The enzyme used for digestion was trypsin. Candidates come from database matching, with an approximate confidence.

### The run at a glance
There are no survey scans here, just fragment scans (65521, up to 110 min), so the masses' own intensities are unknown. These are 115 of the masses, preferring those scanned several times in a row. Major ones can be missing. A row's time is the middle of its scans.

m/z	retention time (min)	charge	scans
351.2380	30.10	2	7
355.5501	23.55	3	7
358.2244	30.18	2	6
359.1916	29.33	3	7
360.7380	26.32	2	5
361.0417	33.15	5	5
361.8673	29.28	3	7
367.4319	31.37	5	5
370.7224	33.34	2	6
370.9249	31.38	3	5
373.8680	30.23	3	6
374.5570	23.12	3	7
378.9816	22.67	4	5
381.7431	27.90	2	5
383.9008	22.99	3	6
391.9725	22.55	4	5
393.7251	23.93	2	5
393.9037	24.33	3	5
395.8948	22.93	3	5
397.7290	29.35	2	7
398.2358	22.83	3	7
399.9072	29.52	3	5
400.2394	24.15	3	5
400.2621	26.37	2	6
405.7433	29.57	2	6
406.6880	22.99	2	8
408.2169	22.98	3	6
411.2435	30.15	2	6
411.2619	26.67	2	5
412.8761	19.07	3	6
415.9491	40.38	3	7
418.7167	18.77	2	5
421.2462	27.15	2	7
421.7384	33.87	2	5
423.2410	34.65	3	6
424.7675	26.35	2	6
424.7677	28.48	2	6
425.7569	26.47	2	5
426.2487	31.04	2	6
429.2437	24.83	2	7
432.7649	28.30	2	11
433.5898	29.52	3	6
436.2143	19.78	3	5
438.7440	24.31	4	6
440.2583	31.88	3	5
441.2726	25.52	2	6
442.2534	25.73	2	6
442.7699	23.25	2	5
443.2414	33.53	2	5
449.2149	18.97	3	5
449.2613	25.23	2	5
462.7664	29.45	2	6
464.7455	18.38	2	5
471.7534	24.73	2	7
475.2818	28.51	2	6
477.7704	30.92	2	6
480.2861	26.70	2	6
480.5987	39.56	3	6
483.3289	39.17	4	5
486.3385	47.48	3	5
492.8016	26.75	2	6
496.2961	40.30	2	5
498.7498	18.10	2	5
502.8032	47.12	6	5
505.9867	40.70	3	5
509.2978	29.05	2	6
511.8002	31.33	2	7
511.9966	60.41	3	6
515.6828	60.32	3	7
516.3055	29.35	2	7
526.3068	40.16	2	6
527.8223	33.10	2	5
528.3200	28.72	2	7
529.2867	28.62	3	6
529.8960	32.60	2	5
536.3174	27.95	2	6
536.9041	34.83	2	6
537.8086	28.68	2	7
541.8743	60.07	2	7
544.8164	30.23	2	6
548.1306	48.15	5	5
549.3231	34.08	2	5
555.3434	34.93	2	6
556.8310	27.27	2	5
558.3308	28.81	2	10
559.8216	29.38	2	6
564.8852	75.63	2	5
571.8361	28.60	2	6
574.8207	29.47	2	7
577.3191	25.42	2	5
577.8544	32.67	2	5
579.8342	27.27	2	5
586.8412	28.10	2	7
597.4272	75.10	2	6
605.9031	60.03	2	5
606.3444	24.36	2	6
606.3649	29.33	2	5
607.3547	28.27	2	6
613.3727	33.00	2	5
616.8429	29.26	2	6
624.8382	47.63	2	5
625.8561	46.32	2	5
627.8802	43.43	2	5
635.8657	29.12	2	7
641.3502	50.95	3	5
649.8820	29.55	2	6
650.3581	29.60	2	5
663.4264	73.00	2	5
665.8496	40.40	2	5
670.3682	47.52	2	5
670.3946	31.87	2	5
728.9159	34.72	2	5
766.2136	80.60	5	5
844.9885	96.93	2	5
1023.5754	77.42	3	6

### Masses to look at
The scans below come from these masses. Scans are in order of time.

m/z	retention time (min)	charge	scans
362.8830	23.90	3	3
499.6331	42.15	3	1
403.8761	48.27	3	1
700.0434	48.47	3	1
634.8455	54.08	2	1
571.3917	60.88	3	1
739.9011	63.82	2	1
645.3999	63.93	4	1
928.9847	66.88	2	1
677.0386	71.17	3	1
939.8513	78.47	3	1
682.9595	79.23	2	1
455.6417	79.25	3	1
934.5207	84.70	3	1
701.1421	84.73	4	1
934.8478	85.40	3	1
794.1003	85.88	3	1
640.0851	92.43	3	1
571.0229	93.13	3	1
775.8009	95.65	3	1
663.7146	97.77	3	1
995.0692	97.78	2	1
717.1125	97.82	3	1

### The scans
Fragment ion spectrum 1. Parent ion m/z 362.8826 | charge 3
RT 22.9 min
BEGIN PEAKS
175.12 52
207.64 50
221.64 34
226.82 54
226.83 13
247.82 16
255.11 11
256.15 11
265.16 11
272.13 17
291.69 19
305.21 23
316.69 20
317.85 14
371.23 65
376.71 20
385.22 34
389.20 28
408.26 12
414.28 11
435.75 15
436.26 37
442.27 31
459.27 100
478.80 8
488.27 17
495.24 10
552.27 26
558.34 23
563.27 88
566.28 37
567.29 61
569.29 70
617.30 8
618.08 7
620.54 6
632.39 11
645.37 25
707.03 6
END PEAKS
Suggested sequence: [TMTpro]-HSVGQVR [low, 55%]
Assigned peaks:
BEGIN PEAKS
175.12 52 <y1>
207.64 50 <?>
221.64 34 <b1^2>
226.82 54 <?>
226.83 13 <?>
247.82 16 <?>
255.11 11 <?>
256.15 11 <b2-18^2>
265.16 11 <b2^2>
272.13 17 <?>
291.69 19 <?>
305.21 23 <tag ion>
316.69 20 <?>
317.85 14 <?>
371.23 65 <?>
376.71 20 <?>
385.22 34 <y3-17>
389.20 28 <?>
408.26 12 <?>
414.28 11 <a1>
435.75 15 <?>
436.26 37 <?>
442.27 31 <b1>
459.27 100 <y4>
478.80 8 <?>
488.27 17 <?>
495.24 10 <?>
552.27 26 <?>
558.34 23 <y5>
563.27 88 <?>
566.28 37 <?>
567.29 61 <?>
569.29 70 <?>
617.30 8 <?>
618.08 7 <?>
620.54 6 <?>
632.39 11 <?>
645.37 25 <y6>
707.03 6 <?>
END PEAKS

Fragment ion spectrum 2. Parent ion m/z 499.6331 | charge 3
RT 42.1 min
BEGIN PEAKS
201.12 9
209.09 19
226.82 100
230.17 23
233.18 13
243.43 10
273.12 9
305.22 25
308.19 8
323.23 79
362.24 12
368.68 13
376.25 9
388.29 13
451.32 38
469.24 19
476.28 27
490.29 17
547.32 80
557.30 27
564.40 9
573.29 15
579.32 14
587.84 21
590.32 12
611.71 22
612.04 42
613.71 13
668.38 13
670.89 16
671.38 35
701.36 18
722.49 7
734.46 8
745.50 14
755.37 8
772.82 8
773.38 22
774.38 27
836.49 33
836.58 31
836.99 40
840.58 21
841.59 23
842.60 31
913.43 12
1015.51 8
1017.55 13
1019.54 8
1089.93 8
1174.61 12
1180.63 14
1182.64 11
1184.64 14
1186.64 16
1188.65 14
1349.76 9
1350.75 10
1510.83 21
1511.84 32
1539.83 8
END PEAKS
Suggested sequence: none found

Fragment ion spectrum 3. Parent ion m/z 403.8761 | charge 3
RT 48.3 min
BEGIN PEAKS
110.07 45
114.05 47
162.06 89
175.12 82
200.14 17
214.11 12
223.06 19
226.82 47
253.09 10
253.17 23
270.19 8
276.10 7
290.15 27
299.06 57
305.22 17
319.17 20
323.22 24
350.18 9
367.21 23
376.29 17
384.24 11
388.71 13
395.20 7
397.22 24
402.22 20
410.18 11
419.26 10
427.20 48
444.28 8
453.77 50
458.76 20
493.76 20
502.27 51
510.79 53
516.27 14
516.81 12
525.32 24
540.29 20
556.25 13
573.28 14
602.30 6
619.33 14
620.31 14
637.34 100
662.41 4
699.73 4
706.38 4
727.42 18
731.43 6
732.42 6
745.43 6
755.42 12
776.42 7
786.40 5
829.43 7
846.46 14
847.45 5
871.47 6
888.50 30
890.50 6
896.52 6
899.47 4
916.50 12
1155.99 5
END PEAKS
Suggested sequence: [Acetyl]-M[Oxidation]NIRPLHDR [high, 99%]
Assigned peaks:
BEGIN PEAKS
110.07 45 <imm. H>
114.05 47 <?>
162.06 89 <a1>
175.12 82 <y1>
200.14 17 <?>
214.11 12 <y3^2>
223.06 19 <?>
226.82 47 <?>
253.09 10 <int. HD>
253.17 23 <?>
270.19 8 <int. IR>
276.10 7 <a2>
290.15 27 <y2>
299.06 57 <?>
305.22 17 <?>
319.17 20 <y5^2>
323.22 24 <?>
350.18 9 <?>
367.21 23 <?>
376.29 17 <?>
384.24 11 <int. NIR>
388.71 13 <y6-17^2>
395.20 7 <?>
397.22 24 <y6^2>
402.22 20 <?>
410.18 11 <y3-17>
419.26 10 <?>
427.20 48 <y3>
444.28 8 <?>
453.77 50 <y7^2>
458.76 20 <?>
493.76 20 <?>
502.27 51 <y8-17^2>
510.79 53 <y8^2>
516.27 14 <?>
516.81 12 <?>
525.32 24 <?>
540.29 20 <y4>
556.25 13 <b4-17>
573.28 14 <b4>
602.30 6 <?>
619.33 14 <y5-18>
620.31 14 <y5-17>
637.34 100 <y5>
662.41 4 <?>
699.73 4 <?>
706.38 4 <?>
727.42 18 <?>
731.43 6 <?>
732.42 6 <?>
745.43 6 <?>
755.42 12 <?>
776.42 7 <y6-17>
786.40 5 <?>
829.43 7 <?>
846.46 14 <?>
847.45 5 <?>
871.47 6 <?>
888.50 30 <?>
890.50 6 <?>
896.52 6 <?>
899.47 4 <?>
916.50 12 <?>
1155.99 5 <?>
END PEAKS

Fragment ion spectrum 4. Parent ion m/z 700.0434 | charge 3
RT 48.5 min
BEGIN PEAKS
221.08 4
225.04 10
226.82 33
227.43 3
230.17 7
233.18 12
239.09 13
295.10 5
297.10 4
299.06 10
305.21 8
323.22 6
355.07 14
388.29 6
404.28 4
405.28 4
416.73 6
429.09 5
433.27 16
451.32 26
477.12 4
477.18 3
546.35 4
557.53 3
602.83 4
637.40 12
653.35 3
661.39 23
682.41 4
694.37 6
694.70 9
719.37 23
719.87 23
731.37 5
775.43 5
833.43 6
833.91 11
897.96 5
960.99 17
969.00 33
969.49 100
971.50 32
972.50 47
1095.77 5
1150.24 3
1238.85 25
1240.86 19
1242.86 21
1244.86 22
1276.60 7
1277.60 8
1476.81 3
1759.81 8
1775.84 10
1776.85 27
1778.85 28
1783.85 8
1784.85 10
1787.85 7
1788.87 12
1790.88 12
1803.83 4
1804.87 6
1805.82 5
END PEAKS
Suggested sequence: [TMTpro]-QLDNGQSREEWK[TMTpro] [high, 99%]
Assigned peaks:
BEGIN PEAKS
221.08 4 <?>
225.04 10 <?>
226.82 33 <?>
227.43 3 <?>
230.17 7 <?>
233.18 12 <?>
239.09 13 <?>
295.10 5 <?>
297.10 4 <?>
299.06 10 <?>
305.21 8 <tag ion>
323.22 6 <?>
355.07 14 <?>
388.29 6 <?>
404.28 4 <?>
405.28 4 <a1>
416.73 6 <?>
429.09 5 <?>
433.27 16 <b1>
451.32 26 <y1>
477.12 4 <?>
477.18 3 <?>
546.35 4 <b2>
557.53 3 <?>
602.83 4 <?>
637.40 12 <y2>
653.35 3 <y8-18^2>
661.39 23 <b3>
682.41 4 <?>
694.37 6 <precursor-17^3>
694.70 9 <?>
719.37 23 <y9^2>
719.87 23 <y9^2+i>
731.37 5 <b10^2>
775.43 5 <b4>
833.43 6 <y11^2>
833.91 11 <?>
897.96 5 <?>
960.99 17 <?>
969.00 33 <?>
969.49 100 <?>
971.50 32 <?>
972.50 47 <?>
1095.77 5 <?>
1150.24 3 <?>
1238.85 25 <?>
1240.86 19 <?>
1242.86 21 <?>
1244.86 22 <?>
1276.60 7 <?>
1277.60 8 <?>
1476.81 3 <?>
1759.81 8 <?>
1775.84 10 <?>
1776.85 27 <?>
1778.85 28 <?>
1783.85 8 <?>
1784.85 10 <?>
1787.85 7 <?>
1788.87 12 <?>
1790.88 12 <?>
1803.83 4 <?>
1804.87 6 <?>
1805.82 5 <?>
END PEAKS

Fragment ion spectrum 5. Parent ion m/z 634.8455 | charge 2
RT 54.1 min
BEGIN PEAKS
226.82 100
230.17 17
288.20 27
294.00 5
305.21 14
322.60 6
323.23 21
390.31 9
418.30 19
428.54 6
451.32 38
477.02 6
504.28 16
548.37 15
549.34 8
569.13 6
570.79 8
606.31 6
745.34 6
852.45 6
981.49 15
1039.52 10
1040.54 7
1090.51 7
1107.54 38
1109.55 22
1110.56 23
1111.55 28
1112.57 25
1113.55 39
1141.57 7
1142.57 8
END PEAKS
Suggested sequence: [TMTpro]-IMSESEIR [medium, 75%]
Assigned peaks:
BEGIN PEAKS
226.82 100 <?>
230.17 17 <?>
288.20 27 <y2>
294.00 5 <?>
305.21 14 <tag ion>
322.60 6 <?>
323.23 21 <?>
390.31 9 <a1>
418.30 19 <b1>
428.54 6 <?>
451.32 38 <?>
477.02 6 <?>
504.28 16 <y4>
548.37 15 <?>
549.34 8 <b2>
569.13 6 <?>
570.79 8 <?>
606.31 6 <?>
745.34 6 <?>
852.45 6 <b5>
981.49 15 <b6>
1039.52 10 <?>
1040.54 7 <?>
1090.51 7 <?>
1107.54 38 <?>
1109.55 22 <?>
1110.56 23 <?>
1111.55 28 <?>
1112.57 25 <?>
1113.55 39 <?>
1141.57 7 <?>
1142.57 8 <?>
END PEAKS

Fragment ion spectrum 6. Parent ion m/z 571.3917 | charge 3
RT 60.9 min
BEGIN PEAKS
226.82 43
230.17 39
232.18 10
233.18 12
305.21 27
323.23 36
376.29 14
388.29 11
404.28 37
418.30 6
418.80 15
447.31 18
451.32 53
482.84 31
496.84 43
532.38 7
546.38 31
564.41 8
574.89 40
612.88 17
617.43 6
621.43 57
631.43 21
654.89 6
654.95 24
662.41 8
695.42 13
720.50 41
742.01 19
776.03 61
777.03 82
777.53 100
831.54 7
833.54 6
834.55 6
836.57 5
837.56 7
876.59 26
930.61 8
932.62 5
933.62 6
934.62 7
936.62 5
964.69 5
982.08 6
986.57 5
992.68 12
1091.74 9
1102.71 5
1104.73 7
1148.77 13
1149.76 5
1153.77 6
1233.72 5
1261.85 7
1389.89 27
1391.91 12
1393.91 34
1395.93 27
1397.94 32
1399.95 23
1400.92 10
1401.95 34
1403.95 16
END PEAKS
Suggested sequence: [TMTpro]-VK[TMTpro]GVVGIK[TMTpro] [high, 99%]
Assigned peaks:
BEGIN PEAKS
226.82 43 <?>
230.17 39 <?>
232.18 10 <?>
233.18 12 <?>
305.21 27 <tag ion>
323.23 36 <?>
376.29 14 <a1>
388.29 11 <?>
404.28 37 <b1>
418.30 6 <?>
418.80 15 <b2^2>
447.31 18 <b3^2>
451.32 53 <y1>
482.84 31 <?>
496.84 43 <b4^2>
532.38 7 <?>
546.38 31 <b5^2>
564.41 8 <y2>
574.89 40 <b6^2>
612.88 17 <?>
617.43 6 <?>
621.43 57 <y3>
631.43 21 <b7^2>
654.89 6 <?>
654.95 24 <y7^2>
662.41 8 <?>
695.42 13 <?>
720.50 41 <y4>
742.01 19 <?>
776.03 61 <?>
777.03 82 <?>
777.53 100 <?>
831.54 7 <?>
833.54 6 <?>
834.55 6 <?>
836.57 5 <?>
837.56 7 <?>
876.59 26 <y6>
930.61 8 <?>
932.62 5 <?>
933.62 6 <?>
934.62 7 <?>
936.62 5 <?>
964.69 5 <a4>
982.08 6 <?>
986.57 5 <?>
992.68 12 <b4>
1091.74 9 <b5>
1102.71 5 <?>
1104.73 7 <?>
1148.77 13 <b6>
1149.76 5 <?>
1153.77 6 <?>
1233.72 5 <?>
1261.85 7 <b7>
1389.89 27 <?>
1391.91 12 <?>
1393.91 34 <?>
1395.93 27 <?>
1397.94 32 <?>
1399.95 23 <?>
1400.92 10 <?>
1401.95 34 <?>
1403.95 16 <?>
END PEAKS

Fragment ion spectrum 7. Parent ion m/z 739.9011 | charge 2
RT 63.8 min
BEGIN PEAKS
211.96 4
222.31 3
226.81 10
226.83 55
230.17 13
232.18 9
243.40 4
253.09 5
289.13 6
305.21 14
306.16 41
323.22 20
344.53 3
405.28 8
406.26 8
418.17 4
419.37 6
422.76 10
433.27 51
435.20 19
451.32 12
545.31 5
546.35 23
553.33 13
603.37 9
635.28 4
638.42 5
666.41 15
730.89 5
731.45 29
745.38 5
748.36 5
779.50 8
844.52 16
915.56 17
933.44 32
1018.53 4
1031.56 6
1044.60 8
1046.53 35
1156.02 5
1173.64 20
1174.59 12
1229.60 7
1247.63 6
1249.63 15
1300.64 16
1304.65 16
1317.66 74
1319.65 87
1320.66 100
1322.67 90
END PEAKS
Suggested sequence: [TMTpro]-QIGQLAEEMR [high, 99%]
Assigned peaks:
BEGIN PEAKS
211.96 4 <?>
222.31 3 <?>
226.81 10 <?>
226.83 55 <?>
230.17 13 <?>
232.18 9 <?>
243.40 4 <?>
253.09 5 <?>
289.13 6 <y2-17>
305.21 14 <tag ion>
306.16 41 <y2>
323.22 20 <?>
344.53 3 <?>
405.28 8 <a1>
406.26 8 <?>
418.17 4 <y3-17>
419.37 6 <?>
422.76 10 <?>
433.27 51 <b1>
435.20 19 <y3>
451.32 12 <?>
545.31 5 <?>
546.35 23 <b2>
553.33 13 <?>
603.37 9 <b3>
635.28 4 <y5>
638.42 5 <?>
666.41 15 <?>
730.89 5 <precursor-18^2>
731.45 29 <?>
745.38 5 <?>
748.36 5 <y6>
779.50 8 <?>
844.52 16 <b5>
915.56 17 <b6>
933.44 32 <y8>
1018.53 4 <?>
1031.56 6 <?>
1044.60 8 <b7>
1046.53 35 <y9>
1156.02 5 <?>
1173.64 20 <b8>
1174.59 12 <?>
1229.60 7 <?>
1247.63 6 <?>
1249.63 15 <?>
1300.64 16 <?>
1304.65 16 <?>
1317.66 74 <?>
1319.65 87 <?>
1320.66 100 <?>
1322.67 90 <?>
END PEAKS

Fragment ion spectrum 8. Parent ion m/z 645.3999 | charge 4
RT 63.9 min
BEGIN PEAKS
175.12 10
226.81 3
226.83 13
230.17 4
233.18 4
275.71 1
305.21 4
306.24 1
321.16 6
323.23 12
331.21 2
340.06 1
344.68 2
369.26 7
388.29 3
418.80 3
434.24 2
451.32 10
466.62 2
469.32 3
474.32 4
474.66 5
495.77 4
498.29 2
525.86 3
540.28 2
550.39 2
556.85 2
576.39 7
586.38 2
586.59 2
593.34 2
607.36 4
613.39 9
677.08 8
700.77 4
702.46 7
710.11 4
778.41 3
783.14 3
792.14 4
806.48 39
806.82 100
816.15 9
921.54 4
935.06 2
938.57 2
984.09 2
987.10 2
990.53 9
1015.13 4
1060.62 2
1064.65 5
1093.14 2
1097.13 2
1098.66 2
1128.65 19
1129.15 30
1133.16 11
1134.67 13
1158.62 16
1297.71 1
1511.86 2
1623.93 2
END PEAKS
Suggested sequence: [TMTpro]-K[TMTpro]VTLTLRPAPANTGVIYR [high, 99%]
Assigned peaks:
BEGIN PEAKS
175.12 10 <y1>
226.81 3 <?>
226.83 13 <?>
230.17 4 <?>
233.18 4 <?>
275.71 1 <?>
305.21 4 <tag ion>
306.24 1 <?>
321.16 6 <y2-17>
323.23 12 <?>
331.21 2 <?>
340.06 1 <?>
344.68 2 <?>
369.26 7 <b1^2>
388.29 3 <?>
418.80 3 <b2^2>
434.24 2 <y3-17>
451.32 10 <?>
466.62 2 <?>
469.32 3 <b3^2>
474.32 4 <b7^3>
474.66 5 <b7^3+i>
495.77 4 <y9^2>
498.29 2 <?>
525.86 3 <b4^2>
540.28 2 <int. PANTGV>
550.39 2 <?>
556.85 2 <?>
576.39 7 <b5^2>
586.38 2 <b11^3>
586.59 2 <?>
593.34 2 <?>
607.36 4 <y5>
613.39 9 <?>
677.08 8 <b14^3>
700.77 4 <?>
702.46 7 <b7-17^2>
710.11 4 <b15^3>
778.41 3 <?>
783.14 3 <?>
792.14 4 <?>
806.48 39 <?>
806.82 100 <?>
816.15 9 <?>
921.54 4 <y17^2>
935.06 2 <?>
938.57 2 <?>
984.09 2 <?>
987.10 2 <?>
990.53 9 <y9>
1015.13 4 <b14^2>
1060.62 2 <?>
1064.65 5 <?>
1093.14 2 <?>
1097.13 2 <?>
1098.66 2 <?>
1128.65 19 <?>
1129.15 30 <?>
1133.16 11 <?>
1134.67 13 <?>
1158.62 16 <y11>
1297.71 1 <y12-17>
1511.86 2 <?>
1623.93 2 <y15-18>
END PEAKS

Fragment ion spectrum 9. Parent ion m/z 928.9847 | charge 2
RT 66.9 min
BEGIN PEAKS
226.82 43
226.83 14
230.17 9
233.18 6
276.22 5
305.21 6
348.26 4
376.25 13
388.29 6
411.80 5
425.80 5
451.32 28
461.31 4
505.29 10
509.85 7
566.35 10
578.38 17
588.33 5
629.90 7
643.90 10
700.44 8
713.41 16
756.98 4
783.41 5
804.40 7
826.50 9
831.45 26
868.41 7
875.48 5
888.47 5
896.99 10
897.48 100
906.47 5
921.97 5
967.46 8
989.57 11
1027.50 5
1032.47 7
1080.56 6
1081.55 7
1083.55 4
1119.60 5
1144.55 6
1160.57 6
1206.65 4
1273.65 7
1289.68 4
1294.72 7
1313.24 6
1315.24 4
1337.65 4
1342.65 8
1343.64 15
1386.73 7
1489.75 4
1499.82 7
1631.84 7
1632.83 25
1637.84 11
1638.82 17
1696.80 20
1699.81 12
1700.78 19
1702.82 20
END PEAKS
Suggested sequence: [TMTpro]-AEM[Oxidation]SEYLFDK[TMTpro] [high, 99%]
Assigned peaks:
BEGIN PEAKS
226.82 43 <?>
226.83 14 <?>
230.17 9 <?>
233.18 6 <?>
276.22 5 <?>
305.21 6 <tag ion>
348.26 4 <a1>
376.25 13 <b1>
388.29 6 <?>
411.80 5 <?>
425.80 5 <?>
451.32 28 <y1>
461.31 4 <?>
505.29 10 <b2>
509.85 7 <?>
566.35 10 <y2>
578.38 17 <?>
588.33 5 <b3-64>
629.90 7 <?>
643.90 10 <?>
700.44 8 <?>
713.41 16 <y3>
756.98 4 <?>
783.41 5 <?>
804.40 7 <b5-64>
826.50 9 <y4>
831.45 26 <?>
868.41 7 <b5>
875.48 5 <?>
888.47 5 <?>
896.99 10 <precursor-64^2>
897.48 100 <?>
906.47 5 <?>
921.97 5 <?>
967.46 8 <b6-64>
989.57 11 <y5>
1027.50 5 <?>
1032.47 7 <?>
1080.56 6 <b7-64>
1081.55 7 <b7-64+i>
1083.55 4 <?>
1119.60 5 <?>
1144.55 6 <b7>
1160.57 6 <?>
1206.65 4 <?>
1273.65 7 <?>
1289.68 4 <?>
1294.72 7 <?>
1313.24 6 <?>
1315.24 4 <?>
1337.65 4 <?>
1342.65 8 <b9-64>
1343.64 15 <?>
1386.73 7 <?>
1489.75 4 <?>
1499.82 7 <?>
1631.84 7 <?>
1632.83 25 <?>
1637.84 11 <?>
1638.82 17 <?>
1696.80 20 <?>
1699.81 12 <?>
1700.78 19 <?>
1702.82 20 <?>
END PEAKS

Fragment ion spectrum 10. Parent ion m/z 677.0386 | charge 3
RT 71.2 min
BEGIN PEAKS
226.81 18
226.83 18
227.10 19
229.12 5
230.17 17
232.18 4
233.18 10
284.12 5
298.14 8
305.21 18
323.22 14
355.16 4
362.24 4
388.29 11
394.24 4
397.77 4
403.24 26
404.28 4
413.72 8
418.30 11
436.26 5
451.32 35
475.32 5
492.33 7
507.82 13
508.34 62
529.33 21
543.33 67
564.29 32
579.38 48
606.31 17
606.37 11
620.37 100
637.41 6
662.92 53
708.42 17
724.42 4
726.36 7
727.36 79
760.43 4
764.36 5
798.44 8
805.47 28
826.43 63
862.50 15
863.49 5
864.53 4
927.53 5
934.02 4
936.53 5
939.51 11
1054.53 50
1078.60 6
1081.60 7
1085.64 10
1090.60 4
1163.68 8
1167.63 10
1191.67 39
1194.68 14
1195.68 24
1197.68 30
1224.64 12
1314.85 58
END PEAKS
Suggested sequence: [TMTpro]-GSDYVIDLGPEAGK[TMTpro] [high, 99%]
Assigned peaks:
BEGIN PEAKS
226.81 18 <?>
226.83 18 <?>
227.10 19 <int. PE>
229.12 5 <int. ID>
230.17 17 <?>
232.18 4 <?>
233.18 10 <?>
284.12 5 <int. GPE>
298.14 8 <int. PEA>
305.21 18 <tag ion>
323.22 14 <?>
355.16 4 <int. GPEA>
362.24 4 <b1>
388.29 11 <?>
394.24 4 <y5-18^2>
397.77 4 <?>
403.24 26 <y5^2>
404.28 4 <?>
413.72 8 <?>
418.30 11 <?>
436.26 5 <?>
451.32 35 <y1>
475.32 5 <?>
492.33 7 <?>
507.82 13 <?>
508.34 62 <y2>
529.33 21 <?>
543.33 67 <?>
564.29 32 <b3>
579.38 48 <y3>
606.31 17 <?>
606.37 11 <?>
620.37 100 <?>
637.41 6 <?>
662.92 53 <?>
708.42 17 <y4>
724.42 4 <?>
726.36 7 <?>
727.36 79 <b4>
760.43 4 <?>
764.36 5 <?>
798.44 8 <a5>
805.47 28 <y5>
826.43 63 <b5>
862.50 15 <y6>
863.49 5 <?>
864.53 4 <?>
927.53 5 <?>
934.02 4 <?>
936.53 5 <?>
939.51 11 <b6>
1054.53 50 <b7>
1078.60 6 <?>
1081.60 7 <?>
1085.64 10 <?>
1090.60 4 <y8>
1163.68 8 <?>
1167.63 10 <b8>
1191.67 39 <?>
1194.68 14 <?>
1195.68 24 <?>
1197.68 30 <?>
1224.64 12 <b9>
1314.85 58 <?>
END PEAKS

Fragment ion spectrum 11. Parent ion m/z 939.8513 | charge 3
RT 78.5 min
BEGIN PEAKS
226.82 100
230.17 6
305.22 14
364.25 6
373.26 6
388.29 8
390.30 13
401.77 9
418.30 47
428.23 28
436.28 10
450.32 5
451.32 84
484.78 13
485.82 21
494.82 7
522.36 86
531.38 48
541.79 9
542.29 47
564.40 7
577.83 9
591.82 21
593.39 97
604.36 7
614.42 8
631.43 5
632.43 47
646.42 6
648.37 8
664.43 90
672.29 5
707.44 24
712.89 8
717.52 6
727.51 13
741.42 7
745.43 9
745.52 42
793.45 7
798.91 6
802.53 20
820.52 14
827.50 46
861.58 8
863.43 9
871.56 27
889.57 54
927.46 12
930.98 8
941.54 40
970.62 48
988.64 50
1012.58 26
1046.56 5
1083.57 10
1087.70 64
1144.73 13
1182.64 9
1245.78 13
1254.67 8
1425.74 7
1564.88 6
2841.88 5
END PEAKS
Suggested sequence: [TMTpro]-IITIGSVVGTM[Oxidation]GNGGQANYAAAK[TMTpro] [high, 99%]
Assigned peaks:
BEGIN PEAKS
226.82 100 <?>
230.17 6 <?>
305.22 14 <tag ion>
364.25 6 <?>
373.26 6 <?>
388.29 8 <?>
390.30 13 <a1>
401.77 9 <?>
418.30 47 <b1>
428.23 28 <?>
436.28 10 <?>
450.32 5 <?>
451.32 84 <y1>
484.78 13 <?>
485.82 21 <?>
494.82 7 <?>
522.36 86 <y2>
531.38 48 <b2>
541.79 9 <?>
542.29 47 <?>
564.40 7 <?>
577.83 9 <?>
591.82 21 <?>
593.39 97 <y3>
604.36 7 <?>
614.42 8 <b3-18>
631.43 5 <?>
632.43 47 <b3>
646.42 6 <?>
648.37 8 <?>
664.43 90 <y4>
672.29 5 <?>
707.44 24 <?>
712.89 8 <?>
717.52 6 <a4>
727.51 13 <b4-18>
741.42 7 <?>
745.43 9 <?>
745.52 42 <b4>
793.45 7 <?>
798.91 6 <?>
802.53 20 <b5>
820.52 14 <?>
827.50 46 <y5>
861.58 8 <a6>
863.43 9 <?>
871.56 27 <b6-18>
889.57 54 <b6>
927.46 12 <?>
930.98 8 <?>
941.54 40 <y6>
970.62 48 <b7-18>
988.64 50 <b7>
1012.58 26 <y7>
1046.56 5 <?>
1083.57 10 <?>
1087.70 64 <b8>
1144.73 13 <b9>
1182.64 9 <?>
1245.78 13 <b10>
1254.67 8 <y10>
1425.74 7 <y12>
1564.88 6 <?>
2841.88 5 <?>
END PEAKS

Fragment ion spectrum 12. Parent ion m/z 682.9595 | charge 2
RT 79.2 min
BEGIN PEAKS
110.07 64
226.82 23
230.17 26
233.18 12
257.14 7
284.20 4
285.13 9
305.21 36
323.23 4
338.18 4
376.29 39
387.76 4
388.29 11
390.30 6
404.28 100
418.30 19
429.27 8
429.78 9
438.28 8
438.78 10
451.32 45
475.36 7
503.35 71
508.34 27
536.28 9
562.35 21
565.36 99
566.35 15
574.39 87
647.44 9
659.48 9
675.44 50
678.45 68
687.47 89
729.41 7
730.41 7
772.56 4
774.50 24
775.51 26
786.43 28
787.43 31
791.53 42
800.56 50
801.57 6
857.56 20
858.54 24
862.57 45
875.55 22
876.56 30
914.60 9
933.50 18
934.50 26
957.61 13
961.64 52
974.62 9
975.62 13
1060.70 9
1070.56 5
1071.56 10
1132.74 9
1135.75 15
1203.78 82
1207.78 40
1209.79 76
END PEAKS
Suggested sequence: [TMTpro]-VVALLGGK[TMTpro] [high, 99%]
Assigned peaks:
BEGIN PEAKS
110.07 64 <?>
226.82 23 <?>
230.17 26 <?>
233.18 12 <?>
257.14 7 <?>
284.20 4 <int. VAL>
285.13 9 <?>
305.21 36 <tag ion>
323.23 4 <?>
338.18 4 <?>
376.29 39 <a1>
387.76 4 <y5-17^2>
388.29 11 <?>
390.30 6 <?>
404.28 100 <b1>
418.30 19 <?>
429.27 8 <?>
429.78 9 <?>
438.28 8 <?>
438.78 10 <?>
451.32 45 <y1>
475.36 7 <a2>
503.35 71 <b2>
508.34 27 <y2>
536.28 9 <?>
562.35 21 <?>
565.36 99 <y3>
566.35 15 <?>
574.39 87 <b3>
647.44 9 <?>
659.48 9 <a4>
675.44 50 <?>
678.45 68 <y4>
687.47 89 <b4>
729.41 7 <?>
730.41 7 <?>
772.56 4 <a5>
774.50 24 <y5-17>
775.51 26 <?>
786.43 28 <?>
787.43 31 <?>
791.53 42 <y5>
800.56 50 <b5>
801.57 6 <?>
857.56 20 <?>
858.54 24 <?>
862.57 45 <y6>
875.55 22 <?>
876.56 30 <?>
914.60 9 <b7>
933.50 18 <?>
934.50 26 <?>
957.61 13 <?>
961.64 52 <y7>
974.62 9 <?>
975.62 13 <?>
1060.70 9 <?>
1070.56 5 <?>
1071.56 10 <?>
1132.74 9 <?>
1135.75 15 <?>
1203.78 82 <?>
1207.78 40 <?>
1209.79 76 <?>
END PEAKS
Probably mixed in: [TMTpro]-ISGLVTVHFGYDK[TMTpro]/3 at m/z 682.06, with b3 (562.35); y2 (566.35); b4 (675.44); y3 (729.41); y4 (786.43); b6 (875.55); y5 (933.50); b7 (974.62); y6 (1070.56)

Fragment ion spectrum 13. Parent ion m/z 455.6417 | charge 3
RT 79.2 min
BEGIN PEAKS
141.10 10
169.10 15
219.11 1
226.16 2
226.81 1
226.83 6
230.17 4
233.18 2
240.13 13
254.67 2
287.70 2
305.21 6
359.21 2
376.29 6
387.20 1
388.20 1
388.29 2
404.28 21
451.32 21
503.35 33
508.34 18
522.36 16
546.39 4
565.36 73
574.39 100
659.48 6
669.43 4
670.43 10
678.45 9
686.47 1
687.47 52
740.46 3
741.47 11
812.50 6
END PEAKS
Same neutral mass as scan 12, at another charge and at about the same time. Shared peaks include that scan's b1, b2, b3, b4, y1, y2, y3 and y4.
Suggested sequence: [TMTpro]-VVALLGGK[TMTpro] [high, 99%]
Assigned peaks:
BEGIN PEAKS
141.10 10 <?>
169.10 15 <?>
219.11 1 <?>
226.16 2 <y1^2>
226.81 1 <?>
226.83 6 <?>
230.17 4 <?>
233.18 2 <?>
240.13 13 <?>
254.67 2 <y2^2>
287.70 2 <?>
305.21 6 <tag ion>
359.21 2 <?>
376.29 6 <a1>
387.20 1 <?>
388.20 1 <?>
388.29 2 <?>
404.28 21 <b1>
451.32 21 <y1>
503.35 33 <b2>
508.34 18 <y2>
522.36 16 <?>
546.39 4 <a3>
565.36 73 <y3>
574.39 100 <b3>
659.48 6 <a4>
669.43 4 <?>
670.43 10 <?>
678.45 9 <y4>
686.47 1 <?>
687.47 52 <b4>
740.46 3 <?>
741.47 11 <?>
812.50 6 <?>
END PEAKS

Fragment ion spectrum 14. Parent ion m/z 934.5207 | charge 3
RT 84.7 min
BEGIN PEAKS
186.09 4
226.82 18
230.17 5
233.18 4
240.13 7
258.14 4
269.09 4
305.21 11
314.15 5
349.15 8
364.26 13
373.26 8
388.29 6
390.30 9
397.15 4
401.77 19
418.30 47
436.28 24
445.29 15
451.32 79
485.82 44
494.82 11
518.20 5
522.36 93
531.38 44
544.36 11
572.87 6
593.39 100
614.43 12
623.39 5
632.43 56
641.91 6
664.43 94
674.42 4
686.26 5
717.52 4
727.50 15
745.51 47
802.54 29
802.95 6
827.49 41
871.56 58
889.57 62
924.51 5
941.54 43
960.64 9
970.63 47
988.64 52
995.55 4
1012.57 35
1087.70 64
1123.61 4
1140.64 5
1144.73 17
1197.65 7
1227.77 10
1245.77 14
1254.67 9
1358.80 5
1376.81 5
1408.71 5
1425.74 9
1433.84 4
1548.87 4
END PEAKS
Against scan 11, the neutral mass is about 15.99 Da lighter. Shared peaks include that scan's y2, y3, y4, y5, y6, y7, y10 and y12.
Suggested sequence: [TMTpro]-IITIGSVVGTMGNGGQANYAAAK[TMTpro] [high, 99%]
Assigned peaks:
BEGIN PEAKS
186.09 4 <int. GQ>
226.82 18 <?>
230.17 5 <?>
233.18 4 <?>
240.13 7 <int. IGS-18>
258.14 4 <int. IGS>
269.09 4 <?>
305.21 11 <tag ion>
314.15 5 <int. QAN>
349.15 8 <int. ANY>
364.26 13 <?>
373.26 8 <?>
388.29 6 <?>
390.30 9 <a1>
397.15 4 <?>
401.77 19 <?>
418.30 47 <b1>
436.28 24 <?>
445.29 15 <?>
451.32 79 <y1>
485.82 44 <?>
494.82 11 <?>
518.20 5 <?>
522.36 93 <y2>
531.38 44 <b2>
544.36 11 <?>
572.87 6 <?>
593.39 100 <y3>
614.43 12 <b3-18>
623.39 5 <?>
632.43 56 <b3>
641.91 6 <?>
664.43 94 <y4>
674.42 4 <?>
686.26 5 <?>
717.52 4 <a4>
727.50 15 <b4-18>
745.51 47 <b4>
802.54 29 <b5>
802.95 6 <?>
827.49 41 <y5>
871.56 58 <b6-18>
889.57 62 <b6>
924.51 5 <y6-17>
941.54 43 <y6>
960.64 9 <a7>
970.63 47 <b7-18>
988.64 52 <b7>
995.55 4 <y7-17>
1012.57 35 <y7>
1087.70 64 <b8>
1123.61 4 <y8-17>
1140.64 5 <y8>
1144.73 17 <b9>
1197.65 7 <y9>
1227.77 10 <b10-18>
1245.77 14 <b10>
1254.67 9 <y10>
1358.80 5 <b11-18>
1376.81 5 <b11>
1408.71 5 <y12-17>
1425.74 9 <y12>
1433.84 4 <b12>
1548.87 4 <?>
END PEAKS

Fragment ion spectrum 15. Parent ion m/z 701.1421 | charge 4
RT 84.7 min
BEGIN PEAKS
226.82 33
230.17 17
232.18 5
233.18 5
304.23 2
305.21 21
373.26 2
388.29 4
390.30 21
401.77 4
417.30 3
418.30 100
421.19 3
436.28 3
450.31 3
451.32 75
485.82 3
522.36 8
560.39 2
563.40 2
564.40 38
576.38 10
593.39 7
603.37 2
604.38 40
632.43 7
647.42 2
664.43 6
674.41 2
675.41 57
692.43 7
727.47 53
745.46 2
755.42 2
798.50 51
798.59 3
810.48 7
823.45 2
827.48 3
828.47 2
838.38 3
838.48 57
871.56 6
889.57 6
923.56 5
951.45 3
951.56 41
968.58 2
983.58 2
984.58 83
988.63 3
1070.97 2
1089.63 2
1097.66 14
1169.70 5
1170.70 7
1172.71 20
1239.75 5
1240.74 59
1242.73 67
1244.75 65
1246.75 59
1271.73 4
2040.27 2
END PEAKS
Same neutral mass as scan 14, at another charge and at about the same time. Recurring here: scan 14's b1, b3, b6, b7, y1, y2, y3 and y4.
Suggested sequence: [TMTpro]-IITIGSVVGTMGNGGQANYAAAK[TMTpro] [fairly high, 90%]
Assigned peaks:
BEGIN PEAKS
226.82 33 <?>
230.17 17 <?>
232.18 5 <?>
233.18 5 <?>
304.23 2 <?>
305.21 21 <tag ion>
373.26 2 <?>
388.29 4 <?>
390.30 21 <a1>
401.77 4 <?>
417.30 3 <?>
418.30 100 <b1>
421.19 3 <?>
436.28 3 <?>
450.31 3 <?>
451.32 75 <y1>
485.82 3 <?>
522.36 8 <y2>
560.39 2 <?>
563.40 2 <?>
564.40 38 <?>
576.38 10 <?>
593.39 7 <y3>
603.37 2 <?>
604.38 40 <?>
632.43 7 <b3>
647.42 2 <?>
664.43 6 <y4>
674.41 2 <?>
675.41 57 <?>
692.43 7 <?>
727.47 53 <?>
745.46 2 <?>
755.42 2 <?>
798.50 51 <?>
798.59 3 <?>
810.48 7 <?>
823.45 2 <?>
827.48 3 <?>
828.47 2 <?>
838.38 3 <?>
838.48 57 <?>
871.56 6 <b6-18>
889.57 6 <b6>
923.56 5 <?>
951.45 3 <?>
951.56 41 <?>
968.58 2 <?>
983.58 2 <?>
984.58 83 <?>
988.63 3 <b7>
1070.97 2 <?>
1089.63 2 <?>
1097.66 14 <?>
1169.70 5 <?>
1170.70 7 <?>
1172.71 20 <?>
1239.75 5 <?>
1240.74 59 <?>
1242.73 67 <?>
1244.75 65 <?>
1246.75 59 <?>
1271.73 4 <?>
2040.27 2 <?>
END PEAKS

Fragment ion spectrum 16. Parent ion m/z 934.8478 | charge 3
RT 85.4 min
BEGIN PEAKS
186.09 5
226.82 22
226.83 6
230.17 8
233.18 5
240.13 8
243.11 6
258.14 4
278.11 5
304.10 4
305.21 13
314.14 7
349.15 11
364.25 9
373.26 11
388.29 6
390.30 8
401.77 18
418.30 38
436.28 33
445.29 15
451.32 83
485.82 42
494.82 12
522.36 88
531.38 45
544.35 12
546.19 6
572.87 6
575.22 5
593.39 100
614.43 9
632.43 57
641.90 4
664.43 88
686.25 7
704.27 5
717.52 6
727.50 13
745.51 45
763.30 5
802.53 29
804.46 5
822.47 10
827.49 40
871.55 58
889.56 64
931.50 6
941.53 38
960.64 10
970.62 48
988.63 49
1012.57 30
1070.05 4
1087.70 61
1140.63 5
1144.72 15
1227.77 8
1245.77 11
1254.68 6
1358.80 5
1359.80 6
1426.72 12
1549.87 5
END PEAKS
Compared with scan 14, the neutral mass is about 0.98 Da heavier. The peaks in common include scan 14's y2, y3, y4, y5, y6, y7, y8 and y10. Moved by the same mass: that scan's y12 to 1426.72.
Suggested sequence: [TMTpro]-IITIGSVVGTMGN[Deamidated]GGQANYAAAK[TMTpro] [fairly high, 95%]
Assigned peaks:
BEGIN PEAKS
186.09 5 <int. GQ>
226.82 22 <?>
226.83 6 <?>
230.17 8 <?>
233.18 5 <?>
240.13 8 <int. IGS-18>
243.11 6 <int. GGQ>
258.14 4 <int. IGS>
278.11 5 <int. NY>
304.10 4 <int. MGN[Deamidated]>
305.21 13 <tag ion>
314.14 7 <int. QAN>
349.15 11 <int. ANY>
364.25 9 <?>
373.26 11 <?>
388.29 6 <?>
390.30 8 <a1>
401.77 18 <?>
418.30 38 <b1>
436.28 33 <?>
445.29 15 <?>
451.32 83 <y1>
485.82 42 <?>
494.82 12 <?>
522.36 88 <y2>
531.38 45 <b2>
544.35 12 <?>
546.19 6 <?>
572.87 6 <?>
575.22 5 <?>
593.39 100 <y3>
614.43 9 <?>
632.43 57 <b3>
641.90 4 <?>
664.43 88 <y4>
686.25 7 <?>
704.27 5 <?>
717.52 6 <a4>
727.50 13 <b4-18>
745.51 45 <b4>
763.30 5 <?>
802.53 29 <b5>
804.46 5 <?>
822.47 10 <?>
827.49 40 <y5>
871.55 58 <b6-18>
889.56 64 <b6>
931.50 6 <?>
941.53 38 <y6>
960.64 10 <a7>
970.62 48 <b7-18>
988.63 49 <b7>
1012.57 30 <y7>
1070.05 4 <?>
1087.70 61 <b8>
1140.63 5 <y8>
1144.72 15 <b9>
1227.77 8 <b10-18>
1245.77 11 <b10>
1254.68 6 <y10>
1358.80 5 <b11-18>
1359.80 6 <b11-18+i>
1426.72 12 <y12>
1549.87 5 <?>
END PEAKS

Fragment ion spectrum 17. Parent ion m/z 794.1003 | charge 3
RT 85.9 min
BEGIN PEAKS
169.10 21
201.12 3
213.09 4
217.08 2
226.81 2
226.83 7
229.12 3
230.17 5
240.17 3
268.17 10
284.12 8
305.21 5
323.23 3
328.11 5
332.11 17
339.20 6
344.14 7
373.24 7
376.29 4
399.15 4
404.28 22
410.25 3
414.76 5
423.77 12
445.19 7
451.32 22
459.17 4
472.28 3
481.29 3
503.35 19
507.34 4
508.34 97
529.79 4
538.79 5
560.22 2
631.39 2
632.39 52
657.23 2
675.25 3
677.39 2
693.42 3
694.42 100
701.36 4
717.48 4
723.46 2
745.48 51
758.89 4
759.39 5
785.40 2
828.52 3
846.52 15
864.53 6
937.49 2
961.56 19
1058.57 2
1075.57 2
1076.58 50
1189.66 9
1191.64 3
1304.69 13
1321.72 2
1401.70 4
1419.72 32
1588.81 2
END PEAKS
Suggested sequence: [TMTpro]-VVEITDDIDDPAVWGK[TMTpro] [high, 99%]
Assigned peaks:
BEGIN PEAKS
169.10 21 <int. PA>
201.12 3 <int. VE-28>
213.09 4 <int. DP>
217.08 2 <int. TD>
226.81 2 <?>
226.83 7 <?>
229.12 3 <int. VE>
230.17 5 <?>
240.17 3 <?>
268.17 10 <int. PAV>
284.12 8 <int. DPA>
305.21 5 <tag ion>
323.23 3 <?>
328.11 5 <int. DDP>
332.11 17 <int. TDD>
339.20 6 <y3-17^2>
344.14 7 <int. DDI>
373.24 7 <?>
376.29 4 <a1>
399.15 4 <int. DDPA>
404.28 22 <b1>
410.25 3 <?>
414.76 5 <?>
423.77 12 <?>
445.19 7 <int. ITDD>
451.32 22 <y1>
459.17 4 <int. DDID>
472.28 3 <?>
481.29 3 <y6^2>
503.35 19 <b2>
507.34 4 <?>
508.34 97 <y2>
529.79 4 <?>
538.79 5 <?>
560.22 2 <?>
631.39 2 <?>
632.39 52 <b3>
657.23 2 <?>
675.25 3 <?>
677.39 2 <y3-17>
693.42 3 <?>
694.42 100 <y3>
701.36 4 <?>
717.48 4 <a4>
723.46 2 <?>
745.48 51 <b4>
758.89 4 <y11-18^2>
759.39 5 <y11-18^2+i>
785.40 2 <?>
828.52 3 <b5-18>
846.52 15 <b5>
864.53 6 <y5>
937.49 2 <?>
961.56 19 <?>
1058.57 2 <b7-18>
1075.57 2 <?>
1076.58 50 <b7>
1189.66 9 <b8>
1191.64 3 <y8>
1304.69 13 <b9>
1321.72 2 <?>
1401.70 4 <b10-18>
1419.72 32 <b10>
1588.81 2 <?>
END PEAKS

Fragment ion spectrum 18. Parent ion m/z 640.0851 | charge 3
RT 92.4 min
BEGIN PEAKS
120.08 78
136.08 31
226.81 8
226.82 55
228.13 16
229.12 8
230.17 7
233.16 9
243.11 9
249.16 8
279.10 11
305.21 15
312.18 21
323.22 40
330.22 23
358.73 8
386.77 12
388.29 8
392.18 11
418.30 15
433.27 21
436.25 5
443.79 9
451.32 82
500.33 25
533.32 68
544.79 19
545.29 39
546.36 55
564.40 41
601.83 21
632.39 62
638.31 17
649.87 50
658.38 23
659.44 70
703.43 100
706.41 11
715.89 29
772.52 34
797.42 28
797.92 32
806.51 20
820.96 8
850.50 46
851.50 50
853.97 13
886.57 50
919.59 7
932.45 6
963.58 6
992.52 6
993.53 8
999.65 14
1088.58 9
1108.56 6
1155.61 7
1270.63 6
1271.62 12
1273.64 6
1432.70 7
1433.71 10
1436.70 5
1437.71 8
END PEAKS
Suggested sequence: [TMTpro]-QILINLLGNAIK[TMTpro] [fairly high, 95%]
Assigned peaks:
BEGIN PEAKS
120.08 78 <?>
136.08 31 <?>
226.81 8 <?>
226.82 55 <?>
228.13 16 <?>
229.12 8 <?>
230.17 7 <?>
233.16 9 <?>
243.11 9 <int. GNA>
249.16 8 <?>
279.10 11 <?>
305.21 15 <tag ion>
312.18 21 <?>
323.22 40 <?>
330.22 23 <?>
358.73 8 <?>
386.77 12 <?>
388.29 8 <?>
392.18 11 <?>
418.30 15 <?>
433.27 21 <b1>
436.25 5 <?>
443.79 9 <?>
451.32 82 <y1>
500.33 25 <?>
533.32 68 <?>
544.79 19 <?>
545.29 39 <?>
546.36 55 <b2>
564.40 41 <y2>
601.83 21 <?>
632.39 62 <?>
638.31 17 <?>
649.87 50 <?>
658.38 23 <?>
659.44 70 <b3>
703.43 100 <?>
706.41 11 <?>
715.89 29 <?>
772.52 34 <b4>
797.42 28 <?>
797.92 32 <?>
806.51 20 <y5>
820.96 8 <?>
850.50 46 <?>
851.50 50 <?>
853.97 13 <?>
886.57 50 <b5>
919.59 7 <y6>
932.45 6 <?>
963.58 6 <?>
992.52 6 <?>
993.53 8 <?>
999.65 14 <b6>
1088.58 9 <?>
1108.56 6 <?>
1155.61 7 <?>
1270.63 6 <?>
1271.62 12 <?>
1273.64 6 <?>
1432.70 7 <?>
1433.71 10 <?>
1436.70 5 <?>
1437.71 8 <?>
END PEAKS

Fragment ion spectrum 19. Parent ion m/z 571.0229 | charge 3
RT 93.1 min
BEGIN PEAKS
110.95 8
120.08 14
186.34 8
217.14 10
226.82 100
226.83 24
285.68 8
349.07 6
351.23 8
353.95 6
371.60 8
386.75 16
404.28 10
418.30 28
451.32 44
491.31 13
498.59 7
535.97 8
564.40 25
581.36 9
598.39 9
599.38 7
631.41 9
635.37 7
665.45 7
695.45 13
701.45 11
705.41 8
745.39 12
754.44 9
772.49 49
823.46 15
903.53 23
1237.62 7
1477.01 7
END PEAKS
Suggested sequence: [TMTpro]-VSPLAMLMLK[TMTpro] [high, 99%]
Assigned peaks:
BEGIN PEAKS
110.95 8 <?>
120.08 14 <?>
186.34 8 <?>
217.14 10 <?>
226.82 100 <?>
226.83 24 <?>
285.68 8 <?>
349.07 6 <?>
351.23 8 <?>
353.95 6 <?>
371.60 8 <?>
386.75 16 <?>
404.28 10 <b1>
418.30 28 <?>
451.32 44 <y1>
491.31 13 <b2>
498.59 7 <?>
535.97 8 <?>
564.40 25 <y2>
581.36 9 <?>
598.39 9 <?>
599.38 7 <?>
631.41 9 <?>
635.37 7 <?>
665.45 7 <?>
695.45 13 <y3>
701.45 11 <b4>
705.41 8 <?>
745.39 12 <?>
754.44 9 <?>
772.49 49 <b5>
823.46 15 <?>
903.53 23 <b6>
1237.62 7 <?>
1477.01 7 <?>
END PEAKS

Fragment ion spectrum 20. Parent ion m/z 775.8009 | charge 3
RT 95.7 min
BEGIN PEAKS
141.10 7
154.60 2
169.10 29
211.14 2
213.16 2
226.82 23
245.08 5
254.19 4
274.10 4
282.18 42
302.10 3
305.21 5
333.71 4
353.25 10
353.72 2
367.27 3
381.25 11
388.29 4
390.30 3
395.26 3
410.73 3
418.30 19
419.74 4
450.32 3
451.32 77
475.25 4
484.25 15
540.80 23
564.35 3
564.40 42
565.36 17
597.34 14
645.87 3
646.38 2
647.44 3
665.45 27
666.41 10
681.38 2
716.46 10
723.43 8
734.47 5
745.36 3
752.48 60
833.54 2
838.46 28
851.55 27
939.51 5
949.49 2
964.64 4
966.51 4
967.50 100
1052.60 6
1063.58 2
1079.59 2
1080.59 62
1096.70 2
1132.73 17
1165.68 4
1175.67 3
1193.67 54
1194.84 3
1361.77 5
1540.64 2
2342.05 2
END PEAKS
Suggested sequence: [TMTpro]-IFTGDEILPALVSTLK[TMTpro] [high, 99%]
Assigned peaks:
BEGIN PEAKS
141.10 7 <int. PA-28>
154.60 2 <?>
169.10 29 <int. PA>
211.14 2 <int. LP>
213.16 2 <int. LV>
226.82 23 <?>
245.08 5 <int. DE>
254.19 4 <?>
274.10 4 <int. TGD>
282.18 42 <int. LPA>
302.10 3 <int. GDE>
305.21 5 <tag ion>
333.71 4 <?>
353.25 10 <?>
353.72 2 <?>
367.27 3 <?>
381.25 11 <int. PALV>
388.29 4 <?>
390.30 3 <a1>
395.26 3 <int. ILPA>
410.73 3 <?>
418.30 19 <b1>
419.74 4 <?>
450.32 3 <?>
451.32 77 <y1>
475.25 4 <?>
484.25 15 <?>
540.80 23 <?>
564.35 3 <?>
564.40 42 <y2>
565.36 17 <b2>
597.34 14 <?>
645.87 3 <?>
646.38 2 <?>
647.44 3 <y3-18>
665.45 27 <y3>
666.41 10 <b3>
681.38 2 <?>
716.46 10 <?>
723.43 8 <b4>
734.47 5 <y4-18>
745.36 3 <?>
752.48 60 <y4>
833.54 2 <y5-18>
838.46 28 <b5>
851.55 27 <y5>
939.51 5 <a6>
949.49 2 <b6-18>
964.64 4 <y6>
966.51 4 <?>
967.50 100 <b6>
1052.60 6 <a7>
1063.58 2 <?>
1079.59 2 <?>
1080.59 62 <b7>
1096.70 2 <?>
1132.73 17 <y8>
1165.68 4 <a8>
1175.67 3 <b8-18>
1193.67 54 <b8>
1194.84 3 <?>
1361.77 5 <b10>
1540.64 2 <?>
2342.05 2 <?>
END PEAKS

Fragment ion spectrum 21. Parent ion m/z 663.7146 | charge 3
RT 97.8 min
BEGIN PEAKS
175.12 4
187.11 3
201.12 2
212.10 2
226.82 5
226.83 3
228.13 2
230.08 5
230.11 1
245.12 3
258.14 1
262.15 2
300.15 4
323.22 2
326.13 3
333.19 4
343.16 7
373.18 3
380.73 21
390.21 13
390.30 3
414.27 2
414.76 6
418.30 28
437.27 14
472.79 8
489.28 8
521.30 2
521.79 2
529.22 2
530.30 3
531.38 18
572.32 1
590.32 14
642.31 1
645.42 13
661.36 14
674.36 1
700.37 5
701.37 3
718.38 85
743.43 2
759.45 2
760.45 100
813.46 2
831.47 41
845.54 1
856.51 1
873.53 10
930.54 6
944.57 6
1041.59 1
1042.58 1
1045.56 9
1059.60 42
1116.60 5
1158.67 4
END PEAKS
Suggested sequence: [TMTpro]-ILNDLADVLGATVGASR [high, 99%]
Assigned peaks:
BEGIN PEAKS
175.12 4 <y1>
187.11 3 <?>
201.12 2 <int. TV>
212.10 2 <int. GAT-18>
226.82 5 <?>
226.83 3 <?>
228.13 2 <int. LN>
230.08 5 <int. ND>
230.11 1 <int. GAT>
245.12 3 <y2-17>
258.14 1 <int. TVG>
262.15 2 <y2>
300.15 4 <int. DLA>
323.22 2 <?>
326.13 3 <?>
333.19 4 <y3>
343.16 7 <int. LND>
373.18 3 <y4-17>
380.73 21 <?>
390.21 13 <y4>
390.30 3 <a1>
414.27 2 <?>
414.76 6 <?>
418.30 28 <b1>
437.27 14 <?>
472.79 8 <?>
489.28 8 <y5>
521.30 2 <?>
521.79 2 <?>
529.22 2 <?>
530.30 3 <?>
531.38 18 <b2>
572.32 1 <y6-18>
590.32 14 <y6>
642.31 1 <?>
645.42 13 <b3>
661.36 14 <y7>
674.36 1 <?>
700.37 5 <y8-18>
701.37 3 <?>
718.38 85 <y8>
743.43 2 <b4-17>
759.45 2 <?>
760.45 100 <b4>
813.46 2 <y9-18>
831.47 41 <y9>
845.54 1 <a5>
856.51 1 <b5-17>
873.53 10 <b5>
930.54 6 <y10>
944.57 6 <b6>
1041.59 1 <b7-18>
1042.58 1 <b7-17>
1045.56 9 <y11>
1059.60 42 <b7>
1116.60 5 <y12>
1158.67 4 <b8>
END PEAKS

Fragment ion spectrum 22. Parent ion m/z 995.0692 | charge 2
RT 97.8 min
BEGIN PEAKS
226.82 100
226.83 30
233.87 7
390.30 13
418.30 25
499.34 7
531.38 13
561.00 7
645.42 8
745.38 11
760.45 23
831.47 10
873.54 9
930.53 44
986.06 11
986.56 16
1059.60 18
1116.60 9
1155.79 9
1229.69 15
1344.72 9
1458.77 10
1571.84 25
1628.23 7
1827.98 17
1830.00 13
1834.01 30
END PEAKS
The same neutral mass as scan 21, in a different charge state and at about the same time. Shared peaks include scan 21's b2, b3, b4, b5, b7, y9, y10 and y12.
Suggested sequence: [TMTpro]-ILNDLADVLGATVGASR [fairly high, 90%]
Assigned peaks:
BEGIN PEAKS
226.82 100 <?>
226.83 30 <?>
233.87 7 <?>
390.30 13 <a1>
418.30 25 <b1>
499.34 7 <?>
531.38 13 <b2>
561.00 7 <?>
645.42 8 <b3>
745.38 11 <?>
760.45 23 <b4>
831.47 10 <y9>
873.54 9 <b5>
930.53 44 <y10>
986.06 11 <precursor-18^2>
986.56 16 <precursor-17^2>
1059.60 18 <b7>
1116.60 9 <y12>
1155.79 9 <?>
1229.69 15 <y13>
1344.72 9 <y14>
1458.77 10 <y15>
1571.84 25 <y16>
1628.23 7 <?>
1827.98 17 <?>
1830.00 13 <?>
1834.01 30 <?>
END PEAKS

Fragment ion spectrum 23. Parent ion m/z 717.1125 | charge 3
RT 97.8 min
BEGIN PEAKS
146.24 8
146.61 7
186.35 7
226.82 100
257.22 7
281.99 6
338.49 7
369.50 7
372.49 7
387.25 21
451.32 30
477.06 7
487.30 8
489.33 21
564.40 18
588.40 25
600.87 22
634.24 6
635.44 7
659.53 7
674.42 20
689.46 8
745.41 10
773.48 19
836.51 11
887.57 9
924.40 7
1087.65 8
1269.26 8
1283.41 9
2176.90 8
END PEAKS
Suggested sequence: [TMTpro]-LQQVISNLLSNAIK[TMTpro] [high, 99%]
Assigned peaks:
BEGIN PEAKS
146.24 8 <?>
146.61 7 <?>
186.35 7 <?>
226.82 100 <?>
257.22 7 <?>
281.99 6 <?>
338.49 7 <?>
369.50 7 <?>
372.49 7 <?>
387.25 21 <?>
451.32 30 <y1>
477.06 7 <?>
487.30 8 <?>
489.33 21 <?>
564.40 18 <y2>
588.40 25 <?>
600.87 22 <?>
634.24 6 <?>
635.44 7 <y3>
659.53 7 <?>
674.42 20 <b3>
689.46 8 <?>
745.41 10 <?>
773.48 19 <b4>
836.51 11 <y5>
887.57 9 <?>
924.40 7 <?>
1087.65 8 <b7>
1269.26 8 <?>
1283.41 9 <?>
2176.90 8 <?>
END PEAKS

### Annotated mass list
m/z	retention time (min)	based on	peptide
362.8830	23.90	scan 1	[TMTpro]-HSVGQVR (uncertain)
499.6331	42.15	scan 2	unknown
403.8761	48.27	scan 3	[Acetyl]-M[Oxidation]NIRPLHDR
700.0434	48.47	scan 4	[TMTpro]-QLDNGQSREEWK[TMTpro]
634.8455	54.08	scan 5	[TMTpro]-IMSESEIR (uncertain)
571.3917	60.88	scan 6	[TMTpro]-VK[TMTpro]GVVGIK[TMTpro]
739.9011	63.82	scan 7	[TMTpro]-QIGQLAEEMR
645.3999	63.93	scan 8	[TMTpro]-K[TMTpro]VTLTLRPAPANTGVIYR
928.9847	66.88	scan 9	[TMTpro]-AEM[Oxidation]SEYLFDK[TMTpro]
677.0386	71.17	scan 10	[TMTpro]-GSDYVIDLGPEAGK[TMTpro]
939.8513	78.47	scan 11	[TMTpro]-IITIGSVVGTM[Oxidation]GNGGQANYAAAK[TMTpro]
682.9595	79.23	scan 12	[TMTpro]-VVALLGGK[TMTpro]
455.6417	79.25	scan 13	[TMTpro]-VVALLGGK[TMTpro]
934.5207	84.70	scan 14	[TMTpro]-IITIGSVVGTMGNGGQANYAAAK[TMTpro]
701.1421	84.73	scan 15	[TMTpro]-IITIGSVVGTMGNGGQANYAAAK[TMTpro]
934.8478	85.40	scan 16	[TMTpro]-IITIGSVVGTMGN[Deamidated]GGQANYAAAK[TMTpro]
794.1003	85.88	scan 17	[TMTpro]-VVEITDDIDDPAVWGK[TMTpro]
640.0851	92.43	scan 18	[TMTpro]-QILINLLGNAIK[TMTpro]
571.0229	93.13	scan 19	[TMTpro]-VSPLAMLMLK[TMTpro]
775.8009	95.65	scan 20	[TMTpro]-IFTGDEILPALVSTLK[TMTpro]
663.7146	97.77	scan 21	[TMTpro]-ILNDLADVLGATVGASR
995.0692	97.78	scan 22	[TMTpro]-ILNDLADVLGATVGASR
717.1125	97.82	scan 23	[TMTpro]-LQQVISNLLSNAIK[TMTpro]